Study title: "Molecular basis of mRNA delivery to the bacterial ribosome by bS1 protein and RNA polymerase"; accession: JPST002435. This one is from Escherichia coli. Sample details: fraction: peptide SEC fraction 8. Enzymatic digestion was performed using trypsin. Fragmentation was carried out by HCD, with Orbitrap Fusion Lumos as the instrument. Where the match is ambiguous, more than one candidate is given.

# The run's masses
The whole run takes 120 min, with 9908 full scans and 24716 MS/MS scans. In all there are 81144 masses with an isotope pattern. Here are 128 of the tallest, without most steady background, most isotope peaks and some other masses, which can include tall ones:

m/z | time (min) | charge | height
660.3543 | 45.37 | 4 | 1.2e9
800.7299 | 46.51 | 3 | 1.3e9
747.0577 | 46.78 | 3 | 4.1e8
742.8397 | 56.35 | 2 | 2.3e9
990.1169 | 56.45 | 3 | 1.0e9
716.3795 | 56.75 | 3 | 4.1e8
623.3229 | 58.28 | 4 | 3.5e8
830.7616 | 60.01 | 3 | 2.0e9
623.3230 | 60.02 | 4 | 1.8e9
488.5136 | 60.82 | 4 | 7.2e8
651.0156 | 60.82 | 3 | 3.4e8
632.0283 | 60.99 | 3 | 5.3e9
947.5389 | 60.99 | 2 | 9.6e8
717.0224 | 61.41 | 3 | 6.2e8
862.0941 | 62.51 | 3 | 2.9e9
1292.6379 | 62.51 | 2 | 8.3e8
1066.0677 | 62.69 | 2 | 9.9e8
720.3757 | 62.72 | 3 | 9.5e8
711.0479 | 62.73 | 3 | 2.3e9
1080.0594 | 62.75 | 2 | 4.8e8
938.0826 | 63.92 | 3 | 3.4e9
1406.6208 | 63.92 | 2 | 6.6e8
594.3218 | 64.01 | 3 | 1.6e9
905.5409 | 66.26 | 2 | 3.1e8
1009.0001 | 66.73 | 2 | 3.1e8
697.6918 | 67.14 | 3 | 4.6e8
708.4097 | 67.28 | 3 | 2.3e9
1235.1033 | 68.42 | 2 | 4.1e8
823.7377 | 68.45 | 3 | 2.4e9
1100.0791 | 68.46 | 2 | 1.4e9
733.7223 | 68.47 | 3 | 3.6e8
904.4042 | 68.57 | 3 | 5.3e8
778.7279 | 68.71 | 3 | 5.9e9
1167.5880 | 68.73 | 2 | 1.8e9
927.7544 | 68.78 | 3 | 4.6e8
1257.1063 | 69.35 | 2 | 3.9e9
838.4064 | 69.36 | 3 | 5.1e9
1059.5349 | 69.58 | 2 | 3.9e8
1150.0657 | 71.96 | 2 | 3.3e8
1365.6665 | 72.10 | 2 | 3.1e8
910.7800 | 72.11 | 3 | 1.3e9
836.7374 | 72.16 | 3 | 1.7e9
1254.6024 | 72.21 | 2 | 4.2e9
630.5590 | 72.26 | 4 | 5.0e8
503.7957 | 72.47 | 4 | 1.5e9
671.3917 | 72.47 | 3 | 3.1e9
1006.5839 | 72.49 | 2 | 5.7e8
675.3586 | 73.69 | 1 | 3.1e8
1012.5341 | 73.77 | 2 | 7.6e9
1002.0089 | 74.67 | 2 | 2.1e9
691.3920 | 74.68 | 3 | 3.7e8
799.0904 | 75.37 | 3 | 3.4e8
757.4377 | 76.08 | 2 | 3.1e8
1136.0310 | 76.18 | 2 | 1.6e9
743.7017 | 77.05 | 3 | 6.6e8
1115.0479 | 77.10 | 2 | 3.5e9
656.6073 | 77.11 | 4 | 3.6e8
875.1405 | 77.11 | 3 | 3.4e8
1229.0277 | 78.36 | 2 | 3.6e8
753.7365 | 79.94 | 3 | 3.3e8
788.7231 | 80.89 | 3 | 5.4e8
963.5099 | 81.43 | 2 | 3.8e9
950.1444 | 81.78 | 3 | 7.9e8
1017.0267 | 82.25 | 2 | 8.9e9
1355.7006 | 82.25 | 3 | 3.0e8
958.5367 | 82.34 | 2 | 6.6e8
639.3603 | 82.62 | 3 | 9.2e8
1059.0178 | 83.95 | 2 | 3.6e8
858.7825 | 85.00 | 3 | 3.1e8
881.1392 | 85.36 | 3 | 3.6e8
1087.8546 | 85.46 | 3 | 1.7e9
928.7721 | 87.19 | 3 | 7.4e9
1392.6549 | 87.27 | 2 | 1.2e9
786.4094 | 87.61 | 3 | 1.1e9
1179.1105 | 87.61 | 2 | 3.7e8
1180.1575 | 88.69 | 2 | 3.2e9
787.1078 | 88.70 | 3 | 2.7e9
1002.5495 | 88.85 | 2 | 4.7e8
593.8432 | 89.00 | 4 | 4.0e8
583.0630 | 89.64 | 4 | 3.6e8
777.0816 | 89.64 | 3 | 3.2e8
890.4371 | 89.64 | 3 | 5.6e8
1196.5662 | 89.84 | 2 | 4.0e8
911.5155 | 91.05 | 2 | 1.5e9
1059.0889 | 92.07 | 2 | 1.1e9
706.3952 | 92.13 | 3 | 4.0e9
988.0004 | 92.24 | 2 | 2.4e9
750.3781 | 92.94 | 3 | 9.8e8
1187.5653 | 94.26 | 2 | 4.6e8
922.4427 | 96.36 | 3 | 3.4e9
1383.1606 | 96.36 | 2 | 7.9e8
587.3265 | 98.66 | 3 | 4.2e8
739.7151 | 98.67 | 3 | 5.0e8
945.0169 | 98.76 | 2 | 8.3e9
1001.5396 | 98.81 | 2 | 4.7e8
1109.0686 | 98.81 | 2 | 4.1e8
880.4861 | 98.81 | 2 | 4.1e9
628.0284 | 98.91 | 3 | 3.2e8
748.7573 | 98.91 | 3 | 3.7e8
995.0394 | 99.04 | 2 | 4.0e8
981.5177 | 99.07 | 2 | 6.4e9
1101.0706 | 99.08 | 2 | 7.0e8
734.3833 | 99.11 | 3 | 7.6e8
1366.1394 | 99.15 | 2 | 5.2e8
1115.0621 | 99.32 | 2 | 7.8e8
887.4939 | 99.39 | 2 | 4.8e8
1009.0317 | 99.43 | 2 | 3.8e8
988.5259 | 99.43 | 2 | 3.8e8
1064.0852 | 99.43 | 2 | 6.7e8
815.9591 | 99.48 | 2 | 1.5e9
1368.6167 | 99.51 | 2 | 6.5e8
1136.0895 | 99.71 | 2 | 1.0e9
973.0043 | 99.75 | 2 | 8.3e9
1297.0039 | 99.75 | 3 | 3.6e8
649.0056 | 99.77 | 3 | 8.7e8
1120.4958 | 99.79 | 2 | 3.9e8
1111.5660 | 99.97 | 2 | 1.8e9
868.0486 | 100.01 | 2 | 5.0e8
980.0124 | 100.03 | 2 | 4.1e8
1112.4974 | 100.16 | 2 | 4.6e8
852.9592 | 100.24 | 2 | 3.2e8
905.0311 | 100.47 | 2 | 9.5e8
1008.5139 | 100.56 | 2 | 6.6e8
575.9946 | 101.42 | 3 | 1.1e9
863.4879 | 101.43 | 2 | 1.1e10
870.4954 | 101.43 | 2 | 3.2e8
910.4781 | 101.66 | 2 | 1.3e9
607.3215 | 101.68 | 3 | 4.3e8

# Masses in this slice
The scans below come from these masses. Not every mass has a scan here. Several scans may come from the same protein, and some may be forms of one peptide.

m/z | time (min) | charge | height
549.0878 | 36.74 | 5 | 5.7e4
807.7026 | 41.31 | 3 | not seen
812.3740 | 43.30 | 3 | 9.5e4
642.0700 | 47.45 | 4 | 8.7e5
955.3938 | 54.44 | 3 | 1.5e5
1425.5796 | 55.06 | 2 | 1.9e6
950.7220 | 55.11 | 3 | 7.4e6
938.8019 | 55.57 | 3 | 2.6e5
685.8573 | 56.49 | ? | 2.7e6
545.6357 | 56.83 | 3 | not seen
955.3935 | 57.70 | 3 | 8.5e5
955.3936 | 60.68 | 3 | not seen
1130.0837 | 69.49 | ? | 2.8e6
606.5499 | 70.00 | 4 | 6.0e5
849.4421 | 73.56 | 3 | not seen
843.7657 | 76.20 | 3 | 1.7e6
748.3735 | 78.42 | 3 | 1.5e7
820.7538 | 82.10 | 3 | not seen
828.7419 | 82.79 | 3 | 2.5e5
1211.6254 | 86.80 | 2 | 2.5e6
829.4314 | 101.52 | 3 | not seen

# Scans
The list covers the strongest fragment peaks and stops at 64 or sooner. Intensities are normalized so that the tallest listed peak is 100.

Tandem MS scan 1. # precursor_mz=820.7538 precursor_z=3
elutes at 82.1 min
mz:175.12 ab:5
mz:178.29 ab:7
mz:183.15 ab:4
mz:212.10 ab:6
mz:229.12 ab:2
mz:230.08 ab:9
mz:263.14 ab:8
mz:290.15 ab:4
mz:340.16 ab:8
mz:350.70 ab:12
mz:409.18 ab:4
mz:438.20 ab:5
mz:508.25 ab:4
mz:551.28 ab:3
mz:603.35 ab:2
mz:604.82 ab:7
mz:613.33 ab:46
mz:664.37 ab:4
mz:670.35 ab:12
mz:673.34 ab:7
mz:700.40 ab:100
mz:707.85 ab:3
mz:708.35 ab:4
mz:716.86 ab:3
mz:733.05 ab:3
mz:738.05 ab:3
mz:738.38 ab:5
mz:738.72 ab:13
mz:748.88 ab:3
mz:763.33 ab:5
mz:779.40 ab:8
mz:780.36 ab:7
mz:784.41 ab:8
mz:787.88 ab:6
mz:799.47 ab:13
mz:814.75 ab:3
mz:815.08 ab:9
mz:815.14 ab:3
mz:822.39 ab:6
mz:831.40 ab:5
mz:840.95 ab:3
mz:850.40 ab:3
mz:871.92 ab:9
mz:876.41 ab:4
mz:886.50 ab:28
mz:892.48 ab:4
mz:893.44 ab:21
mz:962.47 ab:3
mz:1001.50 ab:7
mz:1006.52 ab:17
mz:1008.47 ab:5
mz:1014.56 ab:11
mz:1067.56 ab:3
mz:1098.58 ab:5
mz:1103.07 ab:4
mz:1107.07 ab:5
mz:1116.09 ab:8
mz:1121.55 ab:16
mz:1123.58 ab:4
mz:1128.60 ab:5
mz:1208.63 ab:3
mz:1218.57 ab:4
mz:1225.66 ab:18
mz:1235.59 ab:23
Peak labels: y1 +R at 175.12, y2 +D at 290.15, y5 +TLV at 603.35, y6 +P at 700.40, y6++ at 350.70, y7 +V at 799.47, y8 +S at 886.50, y9 +Q at 1014.56, y10 +N at 1128.60, y11 +P at 1225.66, y11++ at 613.33, y12++ +N at 670.35, y14++ +DL at 784.41, y15++ +I at 840.95, y19++ at 1067.56, y20++ +P at 1116.09, b2 +DN at 230.08, b7 at 780.36, b8 +I at 893.44, b9 +D at 1008.47, b10 +L at 1121.55, b11 +N at 1235.59, y11-NH3 at 1208.63, y11-NH3++ at 604.82, b7-NH3 at 763.33, b8-NH3 at 876.41, b11-NH3 at 1218.57, prec-H2O+++ at 814.75, prec-NH3+++ at 815.08, NP internal at 212.10, DL internal at 229.12, PNQ internal at 340.16, PPQD internal at 438.20, PPQDL internal at 551.28, PPQDLI internal at 664.37
Suggested sequence: DNPPQDLIDLNPNQSVPTLVDR
Confidence in the match: 99%

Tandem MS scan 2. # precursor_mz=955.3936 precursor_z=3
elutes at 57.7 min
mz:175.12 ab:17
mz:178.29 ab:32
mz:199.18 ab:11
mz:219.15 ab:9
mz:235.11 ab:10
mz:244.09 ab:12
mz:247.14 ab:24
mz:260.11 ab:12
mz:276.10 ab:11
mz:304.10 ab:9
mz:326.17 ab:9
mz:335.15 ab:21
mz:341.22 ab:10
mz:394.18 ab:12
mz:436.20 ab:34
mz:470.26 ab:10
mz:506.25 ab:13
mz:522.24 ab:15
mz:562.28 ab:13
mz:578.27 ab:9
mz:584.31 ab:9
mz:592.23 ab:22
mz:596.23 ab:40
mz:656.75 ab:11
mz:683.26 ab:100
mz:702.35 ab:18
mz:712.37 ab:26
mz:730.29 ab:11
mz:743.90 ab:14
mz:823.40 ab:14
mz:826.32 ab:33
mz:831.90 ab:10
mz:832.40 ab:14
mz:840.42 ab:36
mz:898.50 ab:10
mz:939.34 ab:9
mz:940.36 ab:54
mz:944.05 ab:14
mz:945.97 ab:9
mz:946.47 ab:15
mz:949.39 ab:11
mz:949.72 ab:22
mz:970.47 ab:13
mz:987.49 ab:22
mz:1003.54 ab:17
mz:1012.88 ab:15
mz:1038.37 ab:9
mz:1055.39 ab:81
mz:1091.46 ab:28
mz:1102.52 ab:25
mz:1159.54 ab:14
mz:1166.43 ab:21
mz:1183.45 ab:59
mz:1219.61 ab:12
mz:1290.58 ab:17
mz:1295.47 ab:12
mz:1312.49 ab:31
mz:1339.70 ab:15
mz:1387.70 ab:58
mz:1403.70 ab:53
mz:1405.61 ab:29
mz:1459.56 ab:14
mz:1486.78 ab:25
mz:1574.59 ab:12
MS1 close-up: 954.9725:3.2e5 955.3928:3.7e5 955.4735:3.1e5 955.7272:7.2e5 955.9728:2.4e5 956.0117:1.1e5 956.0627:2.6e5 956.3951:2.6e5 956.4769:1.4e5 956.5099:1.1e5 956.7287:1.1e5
Peak labels: y1 +R at 175.12, y2 +C(cam) at 335.15, y3 +T at 436.20, y4 +C(cam) at 596.23, y5 +S at 683.26, y6 +E(me) at 826.32, y7 +N at 940.36, y8 +D at 1055.39, y9 +Q at 1183.45, y9++ at 592.23, y10 +E at 1312.49, y10++ at 656.75, y11 +F at 1459.56, y11++ at 730.29, y12 +D at 1574.59, y15++ +DGM at 939.34, y16++ +F at 1012.88, b3 +IIN at 341.22, b4 +E at 470.26, b5 +N at 584.31, b6 +Q at 712.37, b7 +Q at 840.42, b8 +F at 987.49, b9 +D at 1102.52, b10 +G at 1159.54, b11 +M at 1290.58, b12 +D at 1405.61, y8-NH3 at 1038.37, y9-NH3 at 1166.43, y10-NH3 at 1295.47, b7-NH3 at 823.40, b8-NH3 at 970.47, a2 at 199.18, prec-H2O+++ at 949.39, prec-NH3+++ at 949.72, NE internal at 244.09, DGM internal at 304.10
Suggested sequence: IINENQQFDGMDFEQDNE(me)SC(cam)TC(cam)R
Confidence in the match: 90%

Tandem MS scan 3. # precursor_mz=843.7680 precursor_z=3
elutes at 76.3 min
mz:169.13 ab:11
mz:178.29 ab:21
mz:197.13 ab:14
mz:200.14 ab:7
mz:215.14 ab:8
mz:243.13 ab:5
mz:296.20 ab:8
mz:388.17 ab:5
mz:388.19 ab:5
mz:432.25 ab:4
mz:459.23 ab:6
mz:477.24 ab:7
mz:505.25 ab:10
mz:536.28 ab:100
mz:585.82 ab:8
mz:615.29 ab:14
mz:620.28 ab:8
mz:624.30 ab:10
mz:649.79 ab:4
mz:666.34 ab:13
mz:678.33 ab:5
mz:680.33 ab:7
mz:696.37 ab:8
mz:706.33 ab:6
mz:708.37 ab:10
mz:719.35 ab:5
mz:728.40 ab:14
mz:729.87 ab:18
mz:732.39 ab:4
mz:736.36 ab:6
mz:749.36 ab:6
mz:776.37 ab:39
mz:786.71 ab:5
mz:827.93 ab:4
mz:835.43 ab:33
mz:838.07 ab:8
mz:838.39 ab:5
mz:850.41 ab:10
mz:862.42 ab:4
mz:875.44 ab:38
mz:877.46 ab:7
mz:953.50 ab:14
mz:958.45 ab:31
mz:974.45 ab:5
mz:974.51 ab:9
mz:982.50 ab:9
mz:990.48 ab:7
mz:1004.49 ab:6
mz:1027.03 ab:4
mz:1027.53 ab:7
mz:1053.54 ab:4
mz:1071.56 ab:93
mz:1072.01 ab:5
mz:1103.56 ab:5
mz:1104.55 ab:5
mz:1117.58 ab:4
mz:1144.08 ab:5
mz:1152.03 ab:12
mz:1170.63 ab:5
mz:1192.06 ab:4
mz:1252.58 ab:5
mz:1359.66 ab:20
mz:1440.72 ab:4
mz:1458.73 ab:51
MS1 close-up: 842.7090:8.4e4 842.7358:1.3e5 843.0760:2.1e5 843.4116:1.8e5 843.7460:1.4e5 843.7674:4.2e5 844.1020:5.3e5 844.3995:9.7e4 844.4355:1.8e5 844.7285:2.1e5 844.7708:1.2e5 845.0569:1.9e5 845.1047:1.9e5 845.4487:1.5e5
Peak labels: y4 at 505.25, y5 +D at 620.28, y6 +V at 719.35, y7 +G at 776.37, y8 +V at 875.44, y9 +V at 974.51, y10 +P at 1071.56, y10++ at 536.28, y11 +V at 1170.63, y11++ at 585.82, y18++ at 953.50, y19++ +F at 1027.03, y21++ +YA at 1144.08, b2 +EI at 243.13, b4 +YA at 477.24, b5 +F at 624.30, b12 at 1359.66, b12++ at 680.33, b13 +V at 1458.73, b13++ at 729.87, b15++ +PV at 827.93, b16++ +V at 877.46, y10-H2O at 1053.54, b3-H2O at 388.19, b4-H2O at 459.23, b13-H2O at 1440.72, a2 at 215.14, VP-CO internal at 169.13, VP internal at 197.13, VPV internal at 296.20, y19++ M+1 at 1027.53
Suggested sequence: EIYAFPDKQN(-nh3)GIVPVVGVDGWSR
Confidence in the match: 60%
Also possible: EIYAFPDKQ(-nh3)NGIVPVVGVDGWSR, probability 15%; another sequence or form, probability 25%
These differ only in where the modification sits.

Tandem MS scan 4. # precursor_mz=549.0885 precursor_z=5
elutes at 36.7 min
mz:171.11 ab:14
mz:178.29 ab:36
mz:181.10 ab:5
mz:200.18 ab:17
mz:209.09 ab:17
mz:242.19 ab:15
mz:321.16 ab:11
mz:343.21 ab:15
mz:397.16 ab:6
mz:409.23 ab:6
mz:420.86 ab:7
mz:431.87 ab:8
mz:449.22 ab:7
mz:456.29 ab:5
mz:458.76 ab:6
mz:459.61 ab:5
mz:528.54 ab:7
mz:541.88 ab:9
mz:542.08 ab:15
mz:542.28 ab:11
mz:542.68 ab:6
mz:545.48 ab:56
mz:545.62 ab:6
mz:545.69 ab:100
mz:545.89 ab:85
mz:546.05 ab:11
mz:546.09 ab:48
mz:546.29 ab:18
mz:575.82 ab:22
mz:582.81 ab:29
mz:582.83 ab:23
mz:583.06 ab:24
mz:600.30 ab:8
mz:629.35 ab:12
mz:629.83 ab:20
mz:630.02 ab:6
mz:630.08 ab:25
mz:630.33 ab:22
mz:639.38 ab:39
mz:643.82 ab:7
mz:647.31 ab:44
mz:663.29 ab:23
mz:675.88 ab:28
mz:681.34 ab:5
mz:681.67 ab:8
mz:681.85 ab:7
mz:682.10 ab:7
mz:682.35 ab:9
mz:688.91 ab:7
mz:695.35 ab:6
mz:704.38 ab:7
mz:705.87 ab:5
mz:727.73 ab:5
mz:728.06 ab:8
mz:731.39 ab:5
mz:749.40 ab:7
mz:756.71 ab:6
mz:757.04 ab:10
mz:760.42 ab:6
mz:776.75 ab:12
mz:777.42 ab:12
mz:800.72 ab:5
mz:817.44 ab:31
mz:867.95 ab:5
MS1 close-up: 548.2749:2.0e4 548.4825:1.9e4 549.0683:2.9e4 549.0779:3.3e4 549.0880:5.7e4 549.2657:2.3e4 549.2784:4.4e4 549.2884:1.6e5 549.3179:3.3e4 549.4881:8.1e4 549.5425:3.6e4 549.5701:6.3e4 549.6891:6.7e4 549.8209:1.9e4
Peak labels: y3 +PAR at 343.21, y4 +I at 456.29, y10++ at 575.82, y12++ +SL at 675.88, y17+++ at 629.35, y20+++ +ASH at 727.73, y21+++ +F at 776.75, y6-NH3 at 682.35, b2-NH3 at 209.09, b4-NH3 at 397.16, prec-H2O^5 at 545.48, prec-NH3^5 at 545.69, PRPTQD internal at 695.35, prec-NH3^5 M+1 at 545.89, prec-NH3^5 M+2 at 546.09, prec-NH3^5 M+3 at 546.29, y20+++ M+1 at 728.06
Suggested sequence: QPGMFASHPTHSISLPRPTQDIPAR
Confidence in the match: 90%

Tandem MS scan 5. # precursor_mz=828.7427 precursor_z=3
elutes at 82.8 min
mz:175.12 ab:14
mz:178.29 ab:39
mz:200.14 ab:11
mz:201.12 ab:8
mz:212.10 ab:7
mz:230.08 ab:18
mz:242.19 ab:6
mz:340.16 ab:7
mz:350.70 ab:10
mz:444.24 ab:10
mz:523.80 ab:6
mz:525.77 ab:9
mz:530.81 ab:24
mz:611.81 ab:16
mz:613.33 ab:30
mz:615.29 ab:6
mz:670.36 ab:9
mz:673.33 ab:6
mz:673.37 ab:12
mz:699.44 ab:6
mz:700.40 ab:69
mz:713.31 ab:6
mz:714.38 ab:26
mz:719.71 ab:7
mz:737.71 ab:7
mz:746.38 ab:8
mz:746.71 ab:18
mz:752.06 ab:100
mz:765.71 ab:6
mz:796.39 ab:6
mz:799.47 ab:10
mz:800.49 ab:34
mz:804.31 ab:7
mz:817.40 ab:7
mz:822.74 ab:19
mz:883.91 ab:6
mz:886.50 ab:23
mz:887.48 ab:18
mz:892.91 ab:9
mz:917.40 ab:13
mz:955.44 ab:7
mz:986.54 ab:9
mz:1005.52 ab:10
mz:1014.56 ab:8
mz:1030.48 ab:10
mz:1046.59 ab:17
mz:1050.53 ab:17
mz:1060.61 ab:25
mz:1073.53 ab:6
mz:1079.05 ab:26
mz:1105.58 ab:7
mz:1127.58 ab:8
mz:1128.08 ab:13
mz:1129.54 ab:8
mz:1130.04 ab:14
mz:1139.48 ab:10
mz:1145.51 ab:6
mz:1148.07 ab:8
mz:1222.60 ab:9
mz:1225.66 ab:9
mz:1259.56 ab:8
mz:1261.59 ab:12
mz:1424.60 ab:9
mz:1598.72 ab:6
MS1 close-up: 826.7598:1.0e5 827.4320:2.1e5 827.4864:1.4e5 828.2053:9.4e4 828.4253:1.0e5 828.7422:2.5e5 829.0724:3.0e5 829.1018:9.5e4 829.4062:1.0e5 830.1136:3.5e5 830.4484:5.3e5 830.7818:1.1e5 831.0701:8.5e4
Peak labels: y1 +R at 175.12, y6 at 700.40, y6++ at 350.70, y7 +V at 799.47, y8 +S at 886.50, y9 +Q at 1014.56, y11 +PN at 1225.66, y11++ at 613.33, y12++ +N at 670.36, y20++ at 1128.08, b2 +DN at 230.08, b7 at 804.31, b8 +I at 917.40, b10 +DL at 1145.51, b11 +N at 1259.56, prec-H2O+++ at 822.74, PNQ internal at 340.16
Suggested sequence: DNPPQDLIDLNPNQSVPTLVDR and an aluminium ion in place of three protons (+23.958 Da), position not fixed by the fragments
Confidence in the match: 40%
Also possible: another sequence or form, probability 60%

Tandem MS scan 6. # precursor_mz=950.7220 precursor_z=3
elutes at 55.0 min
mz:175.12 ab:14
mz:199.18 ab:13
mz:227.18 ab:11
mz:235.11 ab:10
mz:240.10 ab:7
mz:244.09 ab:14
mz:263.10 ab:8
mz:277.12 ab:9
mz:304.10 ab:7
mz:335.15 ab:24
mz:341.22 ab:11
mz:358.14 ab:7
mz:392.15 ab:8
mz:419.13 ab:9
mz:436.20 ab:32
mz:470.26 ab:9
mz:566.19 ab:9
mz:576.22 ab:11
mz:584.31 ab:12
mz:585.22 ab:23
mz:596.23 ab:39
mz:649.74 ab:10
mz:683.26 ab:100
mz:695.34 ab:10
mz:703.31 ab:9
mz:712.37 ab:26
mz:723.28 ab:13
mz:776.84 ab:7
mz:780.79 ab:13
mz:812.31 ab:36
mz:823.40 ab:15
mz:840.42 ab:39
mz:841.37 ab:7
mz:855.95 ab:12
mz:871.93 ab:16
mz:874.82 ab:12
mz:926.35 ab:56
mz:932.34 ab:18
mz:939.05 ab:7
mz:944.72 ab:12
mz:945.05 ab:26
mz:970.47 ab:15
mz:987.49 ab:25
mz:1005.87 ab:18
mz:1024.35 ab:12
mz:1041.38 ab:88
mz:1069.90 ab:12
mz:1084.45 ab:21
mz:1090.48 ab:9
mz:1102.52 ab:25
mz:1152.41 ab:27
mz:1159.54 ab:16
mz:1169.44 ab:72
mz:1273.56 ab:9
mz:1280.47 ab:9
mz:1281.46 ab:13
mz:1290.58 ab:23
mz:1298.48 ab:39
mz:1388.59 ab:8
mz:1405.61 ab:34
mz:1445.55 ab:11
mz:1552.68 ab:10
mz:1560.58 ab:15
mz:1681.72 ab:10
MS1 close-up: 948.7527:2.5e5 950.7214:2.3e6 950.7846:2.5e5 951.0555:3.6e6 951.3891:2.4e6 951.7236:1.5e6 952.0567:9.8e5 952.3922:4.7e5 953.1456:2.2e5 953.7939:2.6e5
Compared with scan 2, this peptide measures about 14.01 Da lighter. Recurring here: that scan's b10, b11, b12, y1, y2, y3, y4 and y5. Shifted by that mass, divided by the ion's charge: that scan's y6 to 812.31, y7 to 926.35, y8 to 1041.38, y9 to 1169.44, y9++ to 585.22.
Peak labels: y1 +R at 175.12, y2 +C(cam) at 335.15, y3 +T at 436.20, y4 +C(cam) at 596.23, y5 +S at 683.26, y6 +E at 812.31, y7 +N at 926.35, y8 +D at 1041.38, y9 +Q at 1169.44, y9++ at 585.22, y10 +E at 1298.48, y10++ at 649.74, y11 +F at 1445.55, y11++ at 723.28, y12 +D at 1560.58, y12++ at 780.79, y14++ +GM at 874.82, y15++ +D at 932.34, y16++ +F at 1005.87, y17++ +Q at 1069.90, b2 +II at 227.18, b3 +N at 341.22, b4 +E at 470.26, b5 +N at 584.31, b6 +Q at 712.37, b7 +Q at 840.42, b8 +F at 987.49, b9 +D at 1102.52, b10 +G at 1159.54, b11 +M at 1290.58, b12 +D at 1405.61, b13 +F at 1552.68, b14 +E at 1681.72, y8-NH3 at 1024.35, y9-NH3 at 1152.41, y9-H2O++ at 576.22, y10-H2O at 1280.47, y10-NH3 at 1281.46, b6-NH3 at 695.34, b7-NH3 at 823.40, b8-NH3 at 970.47, b11-NH3 at 1273.56, b12-NH3 at 1388.59, a2 at 199.18, prec-H2O+++ at 944.72, prec-NH3+++ at 945.05, FD-CO internal at 235.11, NE internal at 244.09, FD internal at 263.10, FE internal at 277.12, DGM internal at 304.10, NEN internal at 358.14, DFE internal at 392.15, DGMD internal at 419.13
Suggested sequence: IINENQQFDGMDFEQDNESC(cam)TC(cam)R
Confidence in the match: 99%

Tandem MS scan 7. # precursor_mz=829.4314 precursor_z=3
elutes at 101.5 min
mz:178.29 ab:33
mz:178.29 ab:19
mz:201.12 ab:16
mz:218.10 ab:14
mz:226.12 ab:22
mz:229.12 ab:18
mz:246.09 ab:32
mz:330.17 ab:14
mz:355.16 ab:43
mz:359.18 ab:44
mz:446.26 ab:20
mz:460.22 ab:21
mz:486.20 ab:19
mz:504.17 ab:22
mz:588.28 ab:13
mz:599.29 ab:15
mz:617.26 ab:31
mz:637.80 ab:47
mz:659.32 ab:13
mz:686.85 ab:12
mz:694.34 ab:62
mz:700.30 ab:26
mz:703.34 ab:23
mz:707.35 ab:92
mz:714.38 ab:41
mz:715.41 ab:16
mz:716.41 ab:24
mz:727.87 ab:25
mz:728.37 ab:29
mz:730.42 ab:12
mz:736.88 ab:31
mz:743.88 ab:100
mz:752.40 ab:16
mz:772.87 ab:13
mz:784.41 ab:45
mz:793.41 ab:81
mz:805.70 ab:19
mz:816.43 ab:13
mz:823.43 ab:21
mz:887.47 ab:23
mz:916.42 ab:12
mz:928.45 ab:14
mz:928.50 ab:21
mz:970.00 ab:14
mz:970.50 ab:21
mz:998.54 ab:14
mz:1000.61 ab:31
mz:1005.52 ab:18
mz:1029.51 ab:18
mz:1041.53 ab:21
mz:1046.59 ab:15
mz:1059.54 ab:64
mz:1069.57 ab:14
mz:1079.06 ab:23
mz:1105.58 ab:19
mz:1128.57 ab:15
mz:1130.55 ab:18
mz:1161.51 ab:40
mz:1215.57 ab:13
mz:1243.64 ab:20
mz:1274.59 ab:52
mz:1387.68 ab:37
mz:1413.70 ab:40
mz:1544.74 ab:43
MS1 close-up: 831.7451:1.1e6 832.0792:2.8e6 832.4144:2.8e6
Peak labels: y4 at 446.26, y9 at 1000.61, y19++ at 1079.06, b2 +DI at 229.12, b3 +T at 330.17, a2 at 201.12, prec-H2O+++ at 823.43, prec++ at 1243.64
Suggested sequence: DITPVNDETMQEINTLLIALDK
Confidence in the match: 60%
Also possible: another sequence or form, probability 40%

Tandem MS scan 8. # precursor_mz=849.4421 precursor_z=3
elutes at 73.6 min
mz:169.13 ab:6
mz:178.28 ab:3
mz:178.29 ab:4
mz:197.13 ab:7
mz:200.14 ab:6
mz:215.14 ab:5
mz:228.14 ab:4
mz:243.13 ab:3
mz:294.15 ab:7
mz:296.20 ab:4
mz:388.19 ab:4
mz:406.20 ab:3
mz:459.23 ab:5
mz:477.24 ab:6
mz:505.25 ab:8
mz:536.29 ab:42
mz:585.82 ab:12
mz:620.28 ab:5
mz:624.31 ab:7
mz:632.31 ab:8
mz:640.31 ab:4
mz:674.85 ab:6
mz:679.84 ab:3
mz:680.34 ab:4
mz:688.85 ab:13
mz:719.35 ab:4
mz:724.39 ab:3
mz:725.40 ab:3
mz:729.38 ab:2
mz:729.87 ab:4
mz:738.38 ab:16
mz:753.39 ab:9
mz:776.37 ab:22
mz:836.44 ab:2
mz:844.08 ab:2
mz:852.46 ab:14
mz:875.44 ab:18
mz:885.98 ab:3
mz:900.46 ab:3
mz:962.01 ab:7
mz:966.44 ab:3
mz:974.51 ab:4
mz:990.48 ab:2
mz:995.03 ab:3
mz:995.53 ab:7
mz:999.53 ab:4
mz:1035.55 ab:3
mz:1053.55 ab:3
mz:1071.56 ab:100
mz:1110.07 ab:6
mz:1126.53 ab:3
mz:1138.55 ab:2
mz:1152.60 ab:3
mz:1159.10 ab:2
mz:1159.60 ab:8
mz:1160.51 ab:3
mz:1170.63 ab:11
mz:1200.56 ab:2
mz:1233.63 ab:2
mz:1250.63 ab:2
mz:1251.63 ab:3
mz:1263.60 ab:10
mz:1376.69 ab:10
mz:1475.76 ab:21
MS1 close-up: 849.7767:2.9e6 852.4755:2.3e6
Peak labels: y4 at 505.25, y5 +D at 620.28, y6 +V at 719.35, y7 +G at 776.37, y8 +V at 875.44, y9 +V at 974.51, y10 +P at 1071.56, y10++ at 536.29, y11 +V at 1170.63, y11++ at 585.82, y18++ at 962.01, y19++ +F at 1035.55, y21++ +YA at 1152.60, b2 +EI at 243.13, b3 +Y at 406.20, b4 +A at 477.24, b5 +F at 624.31, b11 at 1263.60, b11++ at 632.31, b12 +I at 1376.69, b12++ at 688.85, b13 +V at 1475.76, b13++ at 738.38, b15++ +PV at 836.44, b16++ +V at 885.98, y10-H2O at 1053.55, b3-H2O at 388.19, b4-H2O at 459.23, b12-H2O++ at 679.84, b12-NH3++ at 680.34, b13-H2O++ at 729.38, b13-NH3++ at 729.87, a2 at 215.14, VP-CO internal at 169.13, VP internal at 197.13, VPV internal at 296.20, PDKQNG internal at 640.31
Suggested sequence: EIYAFPDKQNGIVPVVGVDGWSR
Confidence in the match: 99%

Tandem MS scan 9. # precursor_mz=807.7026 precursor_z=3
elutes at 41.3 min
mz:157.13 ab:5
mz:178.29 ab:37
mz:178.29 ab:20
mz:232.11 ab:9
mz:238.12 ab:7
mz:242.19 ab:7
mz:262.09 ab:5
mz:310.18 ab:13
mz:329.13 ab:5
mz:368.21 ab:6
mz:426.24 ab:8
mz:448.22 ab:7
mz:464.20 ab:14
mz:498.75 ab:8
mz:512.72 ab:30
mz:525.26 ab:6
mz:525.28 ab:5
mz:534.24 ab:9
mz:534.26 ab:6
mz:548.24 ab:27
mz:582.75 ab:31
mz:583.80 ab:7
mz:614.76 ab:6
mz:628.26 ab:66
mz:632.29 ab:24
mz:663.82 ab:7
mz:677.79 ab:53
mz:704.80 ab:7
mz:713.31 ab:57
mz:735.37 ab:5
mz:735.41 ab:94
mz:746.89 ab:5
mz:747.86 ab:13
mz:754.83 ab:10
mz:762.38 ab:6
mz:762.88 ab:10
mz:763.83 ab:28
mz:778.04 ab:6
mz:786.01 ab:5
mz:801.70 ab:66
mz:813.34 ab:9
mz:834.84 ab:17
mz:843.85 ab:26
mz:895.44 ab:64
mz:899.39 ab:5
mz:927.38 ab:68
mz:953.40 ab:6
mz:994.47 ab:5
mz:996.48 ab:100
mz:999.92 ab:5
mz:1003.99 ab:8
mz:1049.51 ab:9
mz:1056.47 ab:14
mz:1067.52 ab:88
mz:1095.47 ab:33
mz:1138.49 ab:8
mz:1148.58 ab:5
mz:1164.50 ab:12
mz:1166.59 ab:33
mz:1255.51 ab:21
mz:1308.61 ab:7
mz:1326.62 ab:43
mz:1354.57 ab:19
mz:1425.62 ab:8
Peak labels: y2 +YK at 310.18, y7 at 735.41, y7++ at 368.21, y8 +C(cam) at 895.44, y8++ at 448.22, y9 +T at 996.48, y9++ at 498.75, y10 +A at 1067.52, y10++ at 534.26, y11 +V at 1166.59, y11++ at 583.80, y12 +C(cam) at 1326.62, y12++ at 663.82, y14++ +PA at 747.86, b6 at 813.34, b7 +N at 927.38, b7++ at 464.20, b8++ +P at 512.72, b9 +A at 1095.47, b9++ at 548.24, b10 +C(cam) at 1255.51, b10++ at 628.26, b11 +V at 1354.57, b11++ at 677.79, b12 +A at 1425.62, b12++ at 713.31, b13++ +T at 763.83, b14++ +C(cam) at 843.85, b18++ at 999.92, b19++ +I at 1056.47, y10-H2O at 1049.51, y10-H2O++ at 525.26, y11-H2O at 1148.58, y12-H2O at 1308.61, b12-NH3++ at 704.80, b13-H2O++ at 754.83, b14-H2O++ at 834.84, a7 at 899.39, prec-H2O+++ at 801.70, TC(cam) internal at 262.09, PAC(cam) internal at 329.13, PSGAI internal at 426.24
Suggested sequence: LC(cam)EHC(cam)LNPAC(cam)VATC(cam)PSGAIYK
Confidence in the match: 99%

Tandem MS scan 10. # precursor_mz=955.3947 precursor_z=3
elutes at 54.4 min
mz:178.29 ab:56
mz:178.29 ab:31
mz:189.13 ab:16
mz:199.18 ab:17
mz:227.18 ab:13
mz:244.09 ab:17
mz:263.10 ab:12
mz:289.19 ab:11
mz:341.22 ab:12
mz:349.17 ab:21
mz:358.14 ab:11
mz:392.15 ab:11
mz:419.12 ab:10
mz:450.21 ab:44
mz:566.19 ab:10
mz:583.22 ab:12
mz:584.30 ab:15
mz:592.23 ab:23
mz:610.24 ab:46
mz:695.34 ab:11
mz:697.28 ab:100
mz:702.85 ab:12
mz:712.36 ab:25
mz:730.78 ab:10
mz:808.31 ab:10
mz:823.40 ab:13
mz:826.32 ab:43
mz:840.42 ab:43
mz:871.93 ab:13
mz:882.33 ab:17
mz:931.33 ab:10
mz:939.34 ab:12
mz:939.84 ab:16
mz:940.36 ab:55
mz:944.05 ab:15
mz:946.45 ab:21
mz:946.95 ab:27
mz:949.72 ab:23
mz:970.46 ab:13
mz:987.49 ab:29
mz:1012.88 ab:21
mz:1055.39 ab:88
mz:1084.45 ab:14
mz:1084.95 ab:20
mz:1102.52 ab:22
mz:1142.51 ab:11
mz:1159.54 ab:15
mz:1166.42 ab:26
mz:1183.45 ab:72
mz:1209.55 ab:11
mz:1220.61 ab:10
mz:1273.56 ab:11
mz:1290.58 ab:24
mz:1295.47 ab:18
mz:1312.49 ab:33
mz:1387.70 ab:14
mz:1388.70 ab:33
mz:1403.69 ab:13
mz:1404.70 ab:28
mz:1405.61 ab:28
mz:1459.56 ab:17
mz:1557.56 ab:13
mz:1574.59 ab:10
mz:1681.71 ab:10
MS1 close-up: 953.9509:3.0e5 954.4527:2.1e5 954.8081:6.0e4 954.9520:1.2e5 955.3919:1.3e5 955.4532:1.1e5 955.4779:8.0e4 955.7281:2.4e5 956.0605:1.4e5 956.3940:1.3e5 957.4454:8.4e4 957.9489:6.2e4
The same precursor as scan 2, but 3 min earlier. A modification may sit on another residue here, which would move the fragments between the two sites. Shared peaks include that scan's y8, y9, y9++, y10, y11, y12, y15++ and y16++.
Peak labels: y1 +R(me) at 189.13, y2 +C(cam) at 349.17, y3 +T at 450.21, y4 +C(cam) at 610.24, y5 +S at 697.28, y6 +E at 826.32, y7 +N at 940.36, y8 +D at 1055.39, y9 +Q at 1183.45, y9++ at 592.23, y10 +E at 1312.49, y11 +F at 1459.56, y12 +D at 1574.59, y15++ +DGM at 939.34, y16++ +F at 1012.88, b2 +II at 227.18, b3 +N at 341.22, b5 +EN at 584.30, b6 +Q at 712.36, b7 +Q at 840.42, b8 +F at 987.49, b9 +D at 1102.52, b10 +G at 1159.54, b11 +M at 1290.58, b12 +D at 1405.61, b14 +FE at 1681.71, y6-H2O at 808.31, y9-NH3 at 1166.42, y9-H2O++ at 583.22, y10-NH3 at 1295.47, y12-NH3 at 1557.56, b6-NH3 at 695.34, b7-NH3 at 823.40, b8-NH3 at 970.46, b10-NH3 at 1142.51, b11-NH3 at 1273.56, a2 at 199.18, prec-NH3+++ at 949.72, NE internal at 244.09, FD internal at 263.10, NEN internal at 358.14, DFE internal at 392.15, DGMD internal at 419.12, y15++ M+1 at 939.84
Suggested sequence: IINENQQFDGMDFEQDNESC(cam)TC(cam)R(me)
Confidence in the match: 90%

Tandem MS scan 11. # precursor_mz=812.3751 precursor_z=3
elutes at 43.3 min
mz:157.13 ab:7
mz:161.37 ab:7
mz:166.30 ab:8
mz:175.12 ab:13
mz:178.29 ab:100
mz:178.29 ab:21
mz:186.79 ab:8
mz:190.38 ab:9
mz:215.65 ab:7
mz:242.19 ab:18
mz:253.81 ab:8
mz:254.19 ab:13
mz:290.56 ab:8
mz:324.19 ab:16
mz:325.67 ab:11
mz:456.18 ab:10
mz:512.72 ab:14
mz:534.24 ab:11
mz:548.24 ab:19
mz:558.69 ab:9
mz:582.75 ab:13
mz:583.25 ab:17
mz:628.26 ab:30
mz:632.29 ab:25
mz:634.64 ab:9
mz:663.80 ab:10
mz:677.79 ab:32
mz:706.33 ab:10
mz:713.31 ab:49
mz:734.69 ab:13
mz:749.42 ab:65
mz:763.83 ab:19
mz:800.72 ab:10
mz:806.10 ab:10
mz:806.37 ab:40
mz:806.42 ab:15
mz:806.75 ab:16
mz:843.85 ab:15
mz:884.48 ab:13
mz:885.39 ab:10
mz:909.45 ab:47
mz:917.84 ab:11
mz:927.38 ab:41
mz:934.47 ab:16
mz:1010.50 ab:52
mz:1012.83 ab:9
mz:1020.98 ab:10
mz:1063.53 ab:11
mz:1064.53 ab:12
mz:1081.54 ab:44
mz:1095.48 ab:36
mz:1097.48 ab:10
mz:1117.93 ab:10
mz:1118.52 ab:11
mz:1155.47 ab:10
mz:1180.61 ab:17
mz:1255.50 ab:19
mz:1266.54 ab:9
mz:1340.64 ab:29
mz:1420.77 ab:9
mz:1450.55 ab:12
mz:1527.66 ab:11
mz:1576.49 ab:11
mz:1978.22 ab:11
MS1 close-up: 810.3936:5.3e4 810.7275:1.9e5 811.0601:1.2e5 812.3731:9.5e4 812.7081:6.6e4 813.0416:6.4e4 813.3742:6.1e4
Peak labels: y8 at 909.45, y9 +T at 1010.50, y10 +A at 1081.54, y11 +V at 1180.61, y12 +C(cam) at 1340.64, b7 at 927.38, b8++ +P at 512.72, b9 +A at 1095.48, b9++ at 548.24, b10 +C(cam) at 1255.50, b10++ at 628.26, b11++ +V at 677.79, b12++ +A at 713.31, b13++ +T at 763.83, y10-H2O at 1063.53, prec-H2O+++ at 806.37, y10-H2O M+1 at 1064.53
Suggested sequence: LC(cam)EHC(cam)LNPAC(cam)VATC(pam)PSGAIYK
Confidence in the match: 35%
Also possible: another sequence or form, probability 65%

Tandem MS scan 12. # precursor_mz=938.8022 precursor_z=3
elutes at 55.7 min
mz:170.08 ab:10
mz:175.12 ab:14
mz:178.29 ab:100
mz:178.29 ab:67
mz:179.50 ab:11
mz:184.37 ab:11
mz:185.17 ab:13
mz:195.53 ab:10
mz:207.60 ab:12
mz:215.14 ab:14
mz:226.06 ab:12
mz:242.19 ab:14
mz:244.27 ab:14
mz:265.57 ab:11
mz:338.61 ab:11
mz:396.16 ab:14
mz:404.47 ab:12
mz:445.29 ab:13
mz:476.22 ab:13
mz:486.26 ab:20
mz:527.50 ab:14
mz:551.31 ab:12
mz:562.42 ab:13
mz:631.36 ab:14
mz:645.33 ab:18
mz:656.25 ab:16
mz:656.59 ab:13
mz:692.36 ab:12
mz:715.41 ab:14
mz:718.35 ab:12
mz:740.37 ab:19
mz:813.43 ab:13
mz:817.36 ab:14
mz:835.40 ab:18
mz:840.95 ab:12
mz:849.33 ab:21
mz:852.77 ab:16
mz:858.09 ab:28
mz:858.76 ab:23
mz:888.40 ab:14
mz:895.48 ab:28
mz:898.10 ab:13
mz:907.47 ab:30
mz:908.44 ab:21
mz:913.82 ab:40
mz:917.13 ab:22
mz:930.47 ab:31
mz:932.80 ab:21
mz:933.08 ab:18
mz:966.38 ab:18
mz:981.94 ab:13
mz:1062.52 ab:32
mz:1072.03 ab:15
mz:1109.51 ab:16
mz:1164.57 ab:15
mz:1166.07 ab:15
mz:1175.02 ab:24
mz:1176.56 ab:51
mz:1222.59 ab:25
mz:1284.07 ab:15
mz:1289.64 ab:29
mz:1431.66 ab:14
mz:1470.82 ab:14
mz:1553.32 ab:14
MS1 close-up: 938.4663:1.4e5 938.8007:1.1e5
Peak labels: y4 at 445.29, y6 +AD at 631.36, y11 at 1062.52, y12 +N at 1176.56, y13 +I at 1289.64, y13++ at 645.33, y21++ at 1164.57, b4 at 486.26, b6 +WY at 835.40, y18-H2O++ at 930.47, a2 at 215.14, prec-CH4SO+++ at 917.13, prec-NH3+++ at 932.80, TLM(ox)N internal at 476.22
Suggested sequence: IEKDWYTLM(ox)NTIINGSASEADAARK with an M+1 precursor
Confidence in the match: 90%

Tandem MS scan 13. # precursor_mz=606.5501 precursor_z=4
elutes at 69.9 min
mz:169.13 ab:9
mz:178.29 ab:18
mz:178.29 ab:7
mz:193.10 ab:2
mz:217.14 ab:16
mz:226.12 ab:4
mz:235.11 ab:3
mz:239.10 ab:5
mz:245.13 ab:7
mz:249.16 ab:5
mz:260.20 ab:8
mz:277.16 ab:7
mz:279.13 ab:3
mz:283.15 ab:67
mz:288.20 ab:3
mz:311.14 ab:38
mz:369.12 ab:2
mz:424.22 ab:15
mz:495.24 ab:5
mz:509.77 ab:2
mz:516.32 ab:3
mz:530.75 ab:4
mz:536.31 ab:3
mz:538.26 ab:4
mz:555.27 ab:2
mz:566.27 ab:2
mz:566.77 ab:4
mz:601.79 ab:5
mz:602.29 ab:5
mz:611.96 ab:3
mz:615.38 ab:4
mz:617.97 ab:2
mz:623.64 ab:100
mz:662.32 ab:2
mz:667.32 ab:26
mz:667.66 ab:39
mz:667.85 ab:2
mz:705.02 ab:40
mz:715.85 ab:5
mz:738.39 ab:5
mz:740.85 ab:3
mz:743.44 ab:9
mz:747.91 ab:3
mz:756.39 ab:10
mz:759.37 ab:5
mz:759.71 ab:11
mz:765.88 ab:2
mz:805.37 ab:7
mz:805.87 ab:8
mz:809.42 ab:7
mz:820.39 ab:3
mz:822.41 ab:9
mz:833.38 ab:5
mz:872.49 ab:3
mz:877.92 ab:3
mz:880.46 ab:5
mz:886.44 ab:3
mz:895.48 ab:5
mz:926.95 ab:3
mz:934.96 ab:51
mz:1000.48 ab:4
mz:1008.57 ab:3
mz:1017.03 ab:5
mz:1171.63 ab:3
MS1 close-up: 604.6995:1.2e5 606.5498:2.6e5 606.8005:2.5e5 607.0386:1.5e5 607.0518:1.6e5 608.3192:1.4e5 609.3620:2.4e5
Peak labels: y2 +LK at 260.20, y4 +FE at 536.31, y6 +AM at 738.39, y7 +A at 809.42, y8 +A at 880.46, y12++ at 715.85, y14++ +NV at 822.41, y15++ +Q at 886.44, y16++ +P at 934.96, y16+++ at 623.64, y17++ +M at 1000.48, y17+++ at 667.32, y18+++ +L at 705.02, y19+++ +Y at 759.37, b2 +FY at 311.14, b3 +L at 424.22, b4 +M at 555.27, y15-NH3++ at 877.92, a2 at 283.15, prec-NH3++++ at 602.29, LM-CO internal at 217.14, PQ internal at 226.12, LM internal at 245.13, YL-CO internal at 249.16, YL internal at 277.16, y17+++ M+1 at 667.66, y19+++ M+1 at 759.71
Suggested sequence: FYLMPQNVHFEHAAAMFELK
Confidence in the match: 99%

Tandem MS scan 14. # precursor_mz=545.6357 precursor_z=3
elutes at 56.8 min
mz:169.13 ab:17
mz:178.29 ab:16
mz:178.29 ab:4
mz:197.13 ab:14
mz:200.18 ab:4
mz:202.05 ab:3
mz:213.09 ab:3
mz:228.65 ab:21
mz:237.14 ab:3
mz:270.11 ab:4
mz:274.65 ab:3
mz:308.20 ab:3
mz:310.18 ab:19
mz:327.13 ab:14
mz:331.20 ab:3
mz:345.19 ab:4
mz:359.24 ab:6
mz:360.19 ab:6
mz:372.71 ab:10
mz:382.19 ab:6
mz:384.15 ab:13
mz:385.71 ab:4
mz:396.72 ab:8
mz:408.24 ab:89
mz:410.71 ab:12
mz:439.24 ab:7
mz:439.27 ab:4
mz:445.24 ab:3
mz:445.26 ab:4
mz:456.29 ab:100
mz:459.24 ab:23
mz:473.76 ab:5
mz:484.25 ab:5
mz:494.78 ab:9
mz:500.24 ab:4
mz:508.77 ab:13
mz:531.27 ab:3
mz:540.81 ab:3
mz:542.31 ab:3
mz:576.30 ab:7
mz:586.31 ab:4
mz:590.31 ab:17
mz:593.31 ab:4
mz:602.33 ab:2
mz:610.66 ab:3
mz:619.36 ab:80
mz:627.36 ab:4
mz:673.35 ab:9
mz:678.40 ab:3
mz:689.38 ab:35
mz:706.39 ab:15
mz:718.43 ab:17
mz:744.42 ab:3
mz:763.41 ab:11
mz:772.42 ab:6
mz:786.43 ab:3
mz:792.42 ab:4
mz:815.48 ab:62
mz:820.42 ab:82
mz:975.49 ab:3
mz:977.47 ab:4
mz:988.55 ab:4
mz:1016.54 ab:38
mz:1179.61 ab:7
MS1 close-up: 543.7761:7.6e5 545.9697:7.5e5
Peak labels: y3 +VAR(me) at 359.24, y4 +P at 456.29, y4++ at 228.65, y5 +Y at 619.36, y5++ at 310.18, y6 +V at 718.43, y7 +P at 815.48, y7++ at 408.24, y8++ +M at 473.76, y11++ +PPL at 627.36, y13++ +PH at 744.42, b3 +FPH at 382.19, b5 +PP at 576.30, b6 +L at 689.38, b6++ at 345.19, b7 +M at 820.42, b7++ at 410.71, b8++ +P at 459.24, b9 +V at 1016.54, b9++ at 508.77, b10 +Y at 1179.61, b10++ at 590.31, y4-NH3 at 439.27, y5-NH3 at 602.33, a7 at 792.42, a9 at 988.55, PV-CO internal at 169.13, PV internal at 197.13, PPL internal at 308.20, PVY internal at 360.19, PPLM internal at 439.24, HPPL internal at 445.26, PHPPL internal at 542.31, PHPPLM internal at 673.35
Suggested sequence: FPHPPLMPVYPVAR(me)
Confidence in the match: 85%
Also possible: another sequence or form, probability 15%

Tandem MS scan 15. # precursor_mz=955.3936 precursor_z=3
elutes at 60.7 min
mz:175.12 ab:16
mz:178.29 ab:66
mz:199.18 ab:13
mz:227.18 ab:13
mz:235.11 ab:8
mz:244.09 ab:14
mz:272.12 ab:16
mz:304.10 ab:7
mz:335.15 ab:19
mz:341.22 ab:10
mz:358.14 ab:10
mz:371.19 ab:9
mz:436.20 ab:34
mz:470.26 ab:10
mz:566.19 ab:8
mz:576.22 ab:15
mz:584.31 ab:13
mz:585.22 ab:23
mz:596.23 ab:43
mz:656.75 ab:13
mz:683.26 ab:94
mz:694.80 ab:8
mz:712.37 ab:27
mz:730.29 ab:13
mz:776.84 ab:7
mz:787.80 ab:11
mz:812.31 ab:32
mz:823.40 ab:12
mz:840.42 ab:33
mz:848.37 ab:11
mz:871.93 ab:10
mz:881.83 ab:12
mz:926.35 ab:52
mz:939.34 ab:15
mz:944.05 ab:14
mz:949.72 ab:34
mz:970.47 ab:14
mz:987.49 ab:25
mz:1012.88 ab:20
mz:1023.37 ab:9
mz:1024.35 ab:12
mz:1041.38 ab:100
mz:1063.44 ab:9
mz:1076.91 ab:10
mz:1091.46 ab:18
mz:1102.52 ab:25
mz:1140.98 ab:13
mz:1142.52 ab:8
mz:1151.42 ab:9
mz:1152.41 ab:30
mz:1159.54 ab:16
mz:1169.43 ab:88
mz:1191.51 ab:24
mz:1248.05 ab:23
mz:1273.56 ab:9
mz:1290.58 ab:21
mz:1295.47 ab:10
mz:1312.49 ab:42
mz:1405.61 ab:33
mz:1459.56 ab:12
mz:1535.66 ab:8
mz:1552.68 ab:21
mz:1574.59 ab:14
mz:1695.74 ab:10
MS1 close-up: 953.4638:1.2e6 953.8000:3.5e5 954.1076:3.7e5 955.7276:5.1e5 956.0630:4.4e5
Same precursor as scan 2, but 3 min later. A modification may sit on another residue here, which would move the fragments between the two sites. Shared peaks include that scan's y5, y10, y10++, y11, y11++, y12, y15++ and y16++.
Peak labels: y1 +R at 175.12, y2 +C(cam) at 335.15, y3 +T at 436.20, y4 +C(cam) at 596.23, y5 +S at 683.26, y6 +E at 812.31, y7 +N at 926.35, y8 +D at 1041.38, y9 +Q at 1169.43, y9++ at 585.22, y10 +E(me) at 1312.49, y10++ at 656.75, y11 +F at 1459.56, y11++ at 730.29, y12 +D at 1574.59, y12++ at 787.80, y14++ +GM at 881.83, y15++ +D at 939.34, y16++ +F at 1012.88, y17++ +Q at 1076.91, b2 +II at 227.18, b3 +N at 341.22, b4 +E at 470.26, b5 +N at 584.31, b6 +Q at 712.37, b7 +Q at 840.42, b8 +F at 987.49, b9 +D at 1102.52, b10 +G at 1159.54, b11 +M at 1290.58, b12 +D at 1405.61, b13 +F at 1552.68, b14 +E(me) at 1695.74, y8-H2O at 1023.37, y8-NH3 at 1024.35, y9-H2O at 1151.42, y9-NH3 at 1152.41, y9-H2O++ at 576.22, y10-NH3 at 1295.47, b7-NH3 at 823.40, b8-NH3 at 970.47, b10-NH3 at 1142.52, b11-NH3 at 1273.56, b13-NH3 at 1535.66, a2 at 199.18, prec-NH3+++ at 949.72, NE internal at 244.09, E(me)Q internal at 272.12, DGM internal at 304.10, NEN internal at 358.14
Suggested sequence: IINENQQFDGMDFE(me)QDNESC(cam)TC(cam)R
Confidence in the match: 90%

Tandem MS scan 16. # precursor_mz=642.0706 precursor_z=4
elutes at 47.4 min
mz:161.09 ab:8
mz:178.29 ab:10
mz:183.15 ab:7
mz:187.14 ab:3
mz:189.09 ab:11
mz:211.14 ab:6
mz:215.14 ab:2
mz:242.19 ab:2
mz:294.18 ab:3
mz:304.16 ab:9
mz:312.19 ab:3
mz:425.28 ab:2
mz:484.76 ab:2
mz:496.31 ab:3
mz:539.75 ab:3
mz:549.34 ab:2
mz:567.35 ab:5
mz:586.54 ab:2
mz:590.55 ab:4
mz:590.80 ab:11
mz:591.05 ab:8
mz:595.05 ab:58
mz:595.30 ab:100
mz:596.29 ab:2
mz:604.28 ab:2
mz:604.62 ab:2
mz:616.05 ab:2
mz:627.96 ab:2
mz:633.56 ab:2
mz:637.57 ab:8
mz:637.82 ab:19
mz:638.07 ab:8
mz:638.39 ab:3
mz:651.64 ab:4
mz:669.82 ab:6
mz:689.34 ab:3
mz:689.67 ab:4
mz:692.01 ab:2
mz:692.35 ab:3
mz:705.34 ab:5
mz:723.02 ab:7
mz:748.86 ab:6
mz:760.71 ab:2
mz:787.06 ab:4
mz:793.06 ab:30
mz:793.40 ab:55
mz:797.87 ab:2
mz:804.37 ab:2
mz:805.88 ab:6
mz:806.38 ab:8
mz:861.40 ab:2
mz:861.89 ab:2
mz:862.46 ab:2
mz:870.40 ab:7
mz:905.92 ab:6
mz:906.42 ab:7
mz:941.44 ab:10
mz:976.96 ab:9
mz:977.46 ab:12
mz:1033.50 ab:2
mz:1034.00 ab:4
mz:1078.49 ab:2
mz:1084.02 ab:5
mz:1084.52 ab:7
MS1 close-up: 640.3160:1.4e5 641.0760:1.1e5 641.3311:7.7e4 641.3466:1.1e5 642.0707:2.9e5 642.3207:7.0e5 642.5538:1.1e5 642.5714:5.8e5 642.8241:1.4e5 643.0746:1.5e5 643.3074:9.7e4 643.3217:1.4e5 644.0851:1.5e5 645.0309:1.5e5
Peak labels: y2 +ER at 304.16, y6 at 804.37, y8 +HH at 1078.49, y8++ at 539.75, y9++ +I at 596.29, y10++ +F at 669.82, y11++ +A at 705.34, y12++ +S at 748.86, y13++ +N at 805.88, y14++ +E at 870.40, y15++ +A at 905.92, y15+++ at 604.28, y16+++ +A at 627.96, y17++ +A at 976.96, y17+++ at 651.64, y18++ +L at 1033.50, y18+++ at 689.34, y19++ +T at 1084.02, y19+++ at 723.02, y20+++ +L at 760.71, y21+++ +P at 793.06, y21++++ at 595.05, b2 +ST at 189.09, y14-H2O++ at 861.40, y14-NH3++ at 861.89, a2 at 161.09, prec-H2O++++ at 637.57, prec-NH3++++ at 637.82, TPL-H2O internal at 294.18, TPL internal at 312.19, PLTL internal at 425.28, PLTLA internal at 496.31, PLTLAA internal at 567.35, y21++++ M+1 at 595.30, y15+++ M+1 at 604.62, prec-NH3++++ M+1 at 638.07, y18+++ M+1 at 689.67, y21+++ M+1 at 793.40, y13++ M+1 at 806.38, y15++ M+1 at 906.42, y17++ M+1 at 977.46, y18++ M+1 at 1034.00, y19++ M+1 at 1084.52
Suggested sequence: STPLTLAAAENSAFIHHTHFDER
Confidence in the match: 99%

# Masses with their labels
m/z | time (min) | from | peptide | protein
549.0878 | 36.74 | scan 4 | QPGMFASHPTHSISLPRPTQDIPAR | menD
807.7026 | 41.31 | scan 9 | LC(cam)EHC(cam)LNPAC(cam)VATC(cam)PSGAIYK | narH
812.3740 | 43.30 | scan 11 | LC(cam)EHC(cam)LNPAC(cam)VATC(pam)PSGAIYK (only a guess) | narH, if the peptide is right
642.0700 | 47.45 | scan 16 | STPLTLAAAENSAFIHHTHFDER | menD
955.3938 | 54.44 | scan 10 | IINENQQFDGMDFEQDNESC(cam)TC(cam)R(me) | Phage recombination protein Bet (A0A0H3JHA6)
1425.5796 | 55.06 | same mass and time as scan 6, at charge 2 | IINENQQFDGMDFEQDNESC(cam)TC(cam)R | Phage recombination protein Bet (A0A0H3JHA6)
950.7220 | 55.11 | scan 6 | IINENQQFDGMDFEQDNESC(cam)TC(cam)R | Phage recombination protein Bet (A0A0H3JHA6)
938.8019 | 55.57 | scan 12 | IEKDWYTLM(ox)NTIINGSASEADAARK with an M+1 precursor | sspA
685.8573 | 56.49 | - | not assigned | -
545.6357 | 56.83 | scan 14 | FPHPPLMPVYPVAR(me) | sspA
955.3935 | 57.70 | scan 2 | IINENQQFDGMDFEQDNE(me)SC(cam)TC(cam)R | Phage recombination protein Bet (A0A0H3JHA6)
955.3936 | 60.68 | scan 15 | IINENQQFDGMDFE(me)QDNESC(cam)TC(cam)R | Phage recombination protein Bet (A0A0H3JHA6)
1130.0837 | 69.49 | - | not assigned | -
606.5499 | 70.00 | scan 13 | FYLMPQNVHFEHAAAMFELK | menD
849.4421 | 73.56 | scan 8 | EIYAFPDKQNGIVPVVGVDGWSR | Phage recombination protein Bet (A0A0H3JHA6)
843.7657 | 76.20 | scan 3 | EIYAFPDKQN(-nh3)GIVPVVGVDGWSR (uncertain) | Phage recombination protein Bet (A0A0H3JHA6), if the peptide is right
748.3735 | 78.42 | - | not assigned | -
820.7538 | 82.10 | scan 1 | DNPPQDLIDLNPNQSVPTLVDR | sspA
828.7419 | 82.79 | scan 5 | DNPPQDLIDLNPNQSVPTLVDR with an aluminium ion in place of three protons (+23.958 Da) (unlocalised) (only a guess) | sspA, if the peptide is right
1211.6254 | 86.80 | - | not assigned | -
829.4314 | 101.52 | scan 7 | DITPVNDETMQEINTLLIALDK (uncertain) | Phage recombination protein Bet (A0A0H3JHA6), if the peptide is right

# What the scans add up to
- Scans 1, 12 and 14: 3 peptides of Stringent starvation protein A (sspA, P0ACA5). These scans cover residues 44-65, 83-96 and 106-130 of its 212 residues. Scan 5 may belong here too.
- Scans 2, 6, 8, 10 and 15: 2 peptides of Phage recombination protein Bet (ECs_1175, A0A0H3JHA6). These scans cover residues 62-107 of its 261 residues. Scans 3 and 7 may belong here too.
- Scans 4, 13 and 16: 3 peptides of 2-succinyl-5-enolpyruvyl-6-hydroxy-3-cyclohexene-1-carboxylate synthase (menD, P17109). These scans cover residues 34-56, 122-146 and 488-507 of its 556 residues.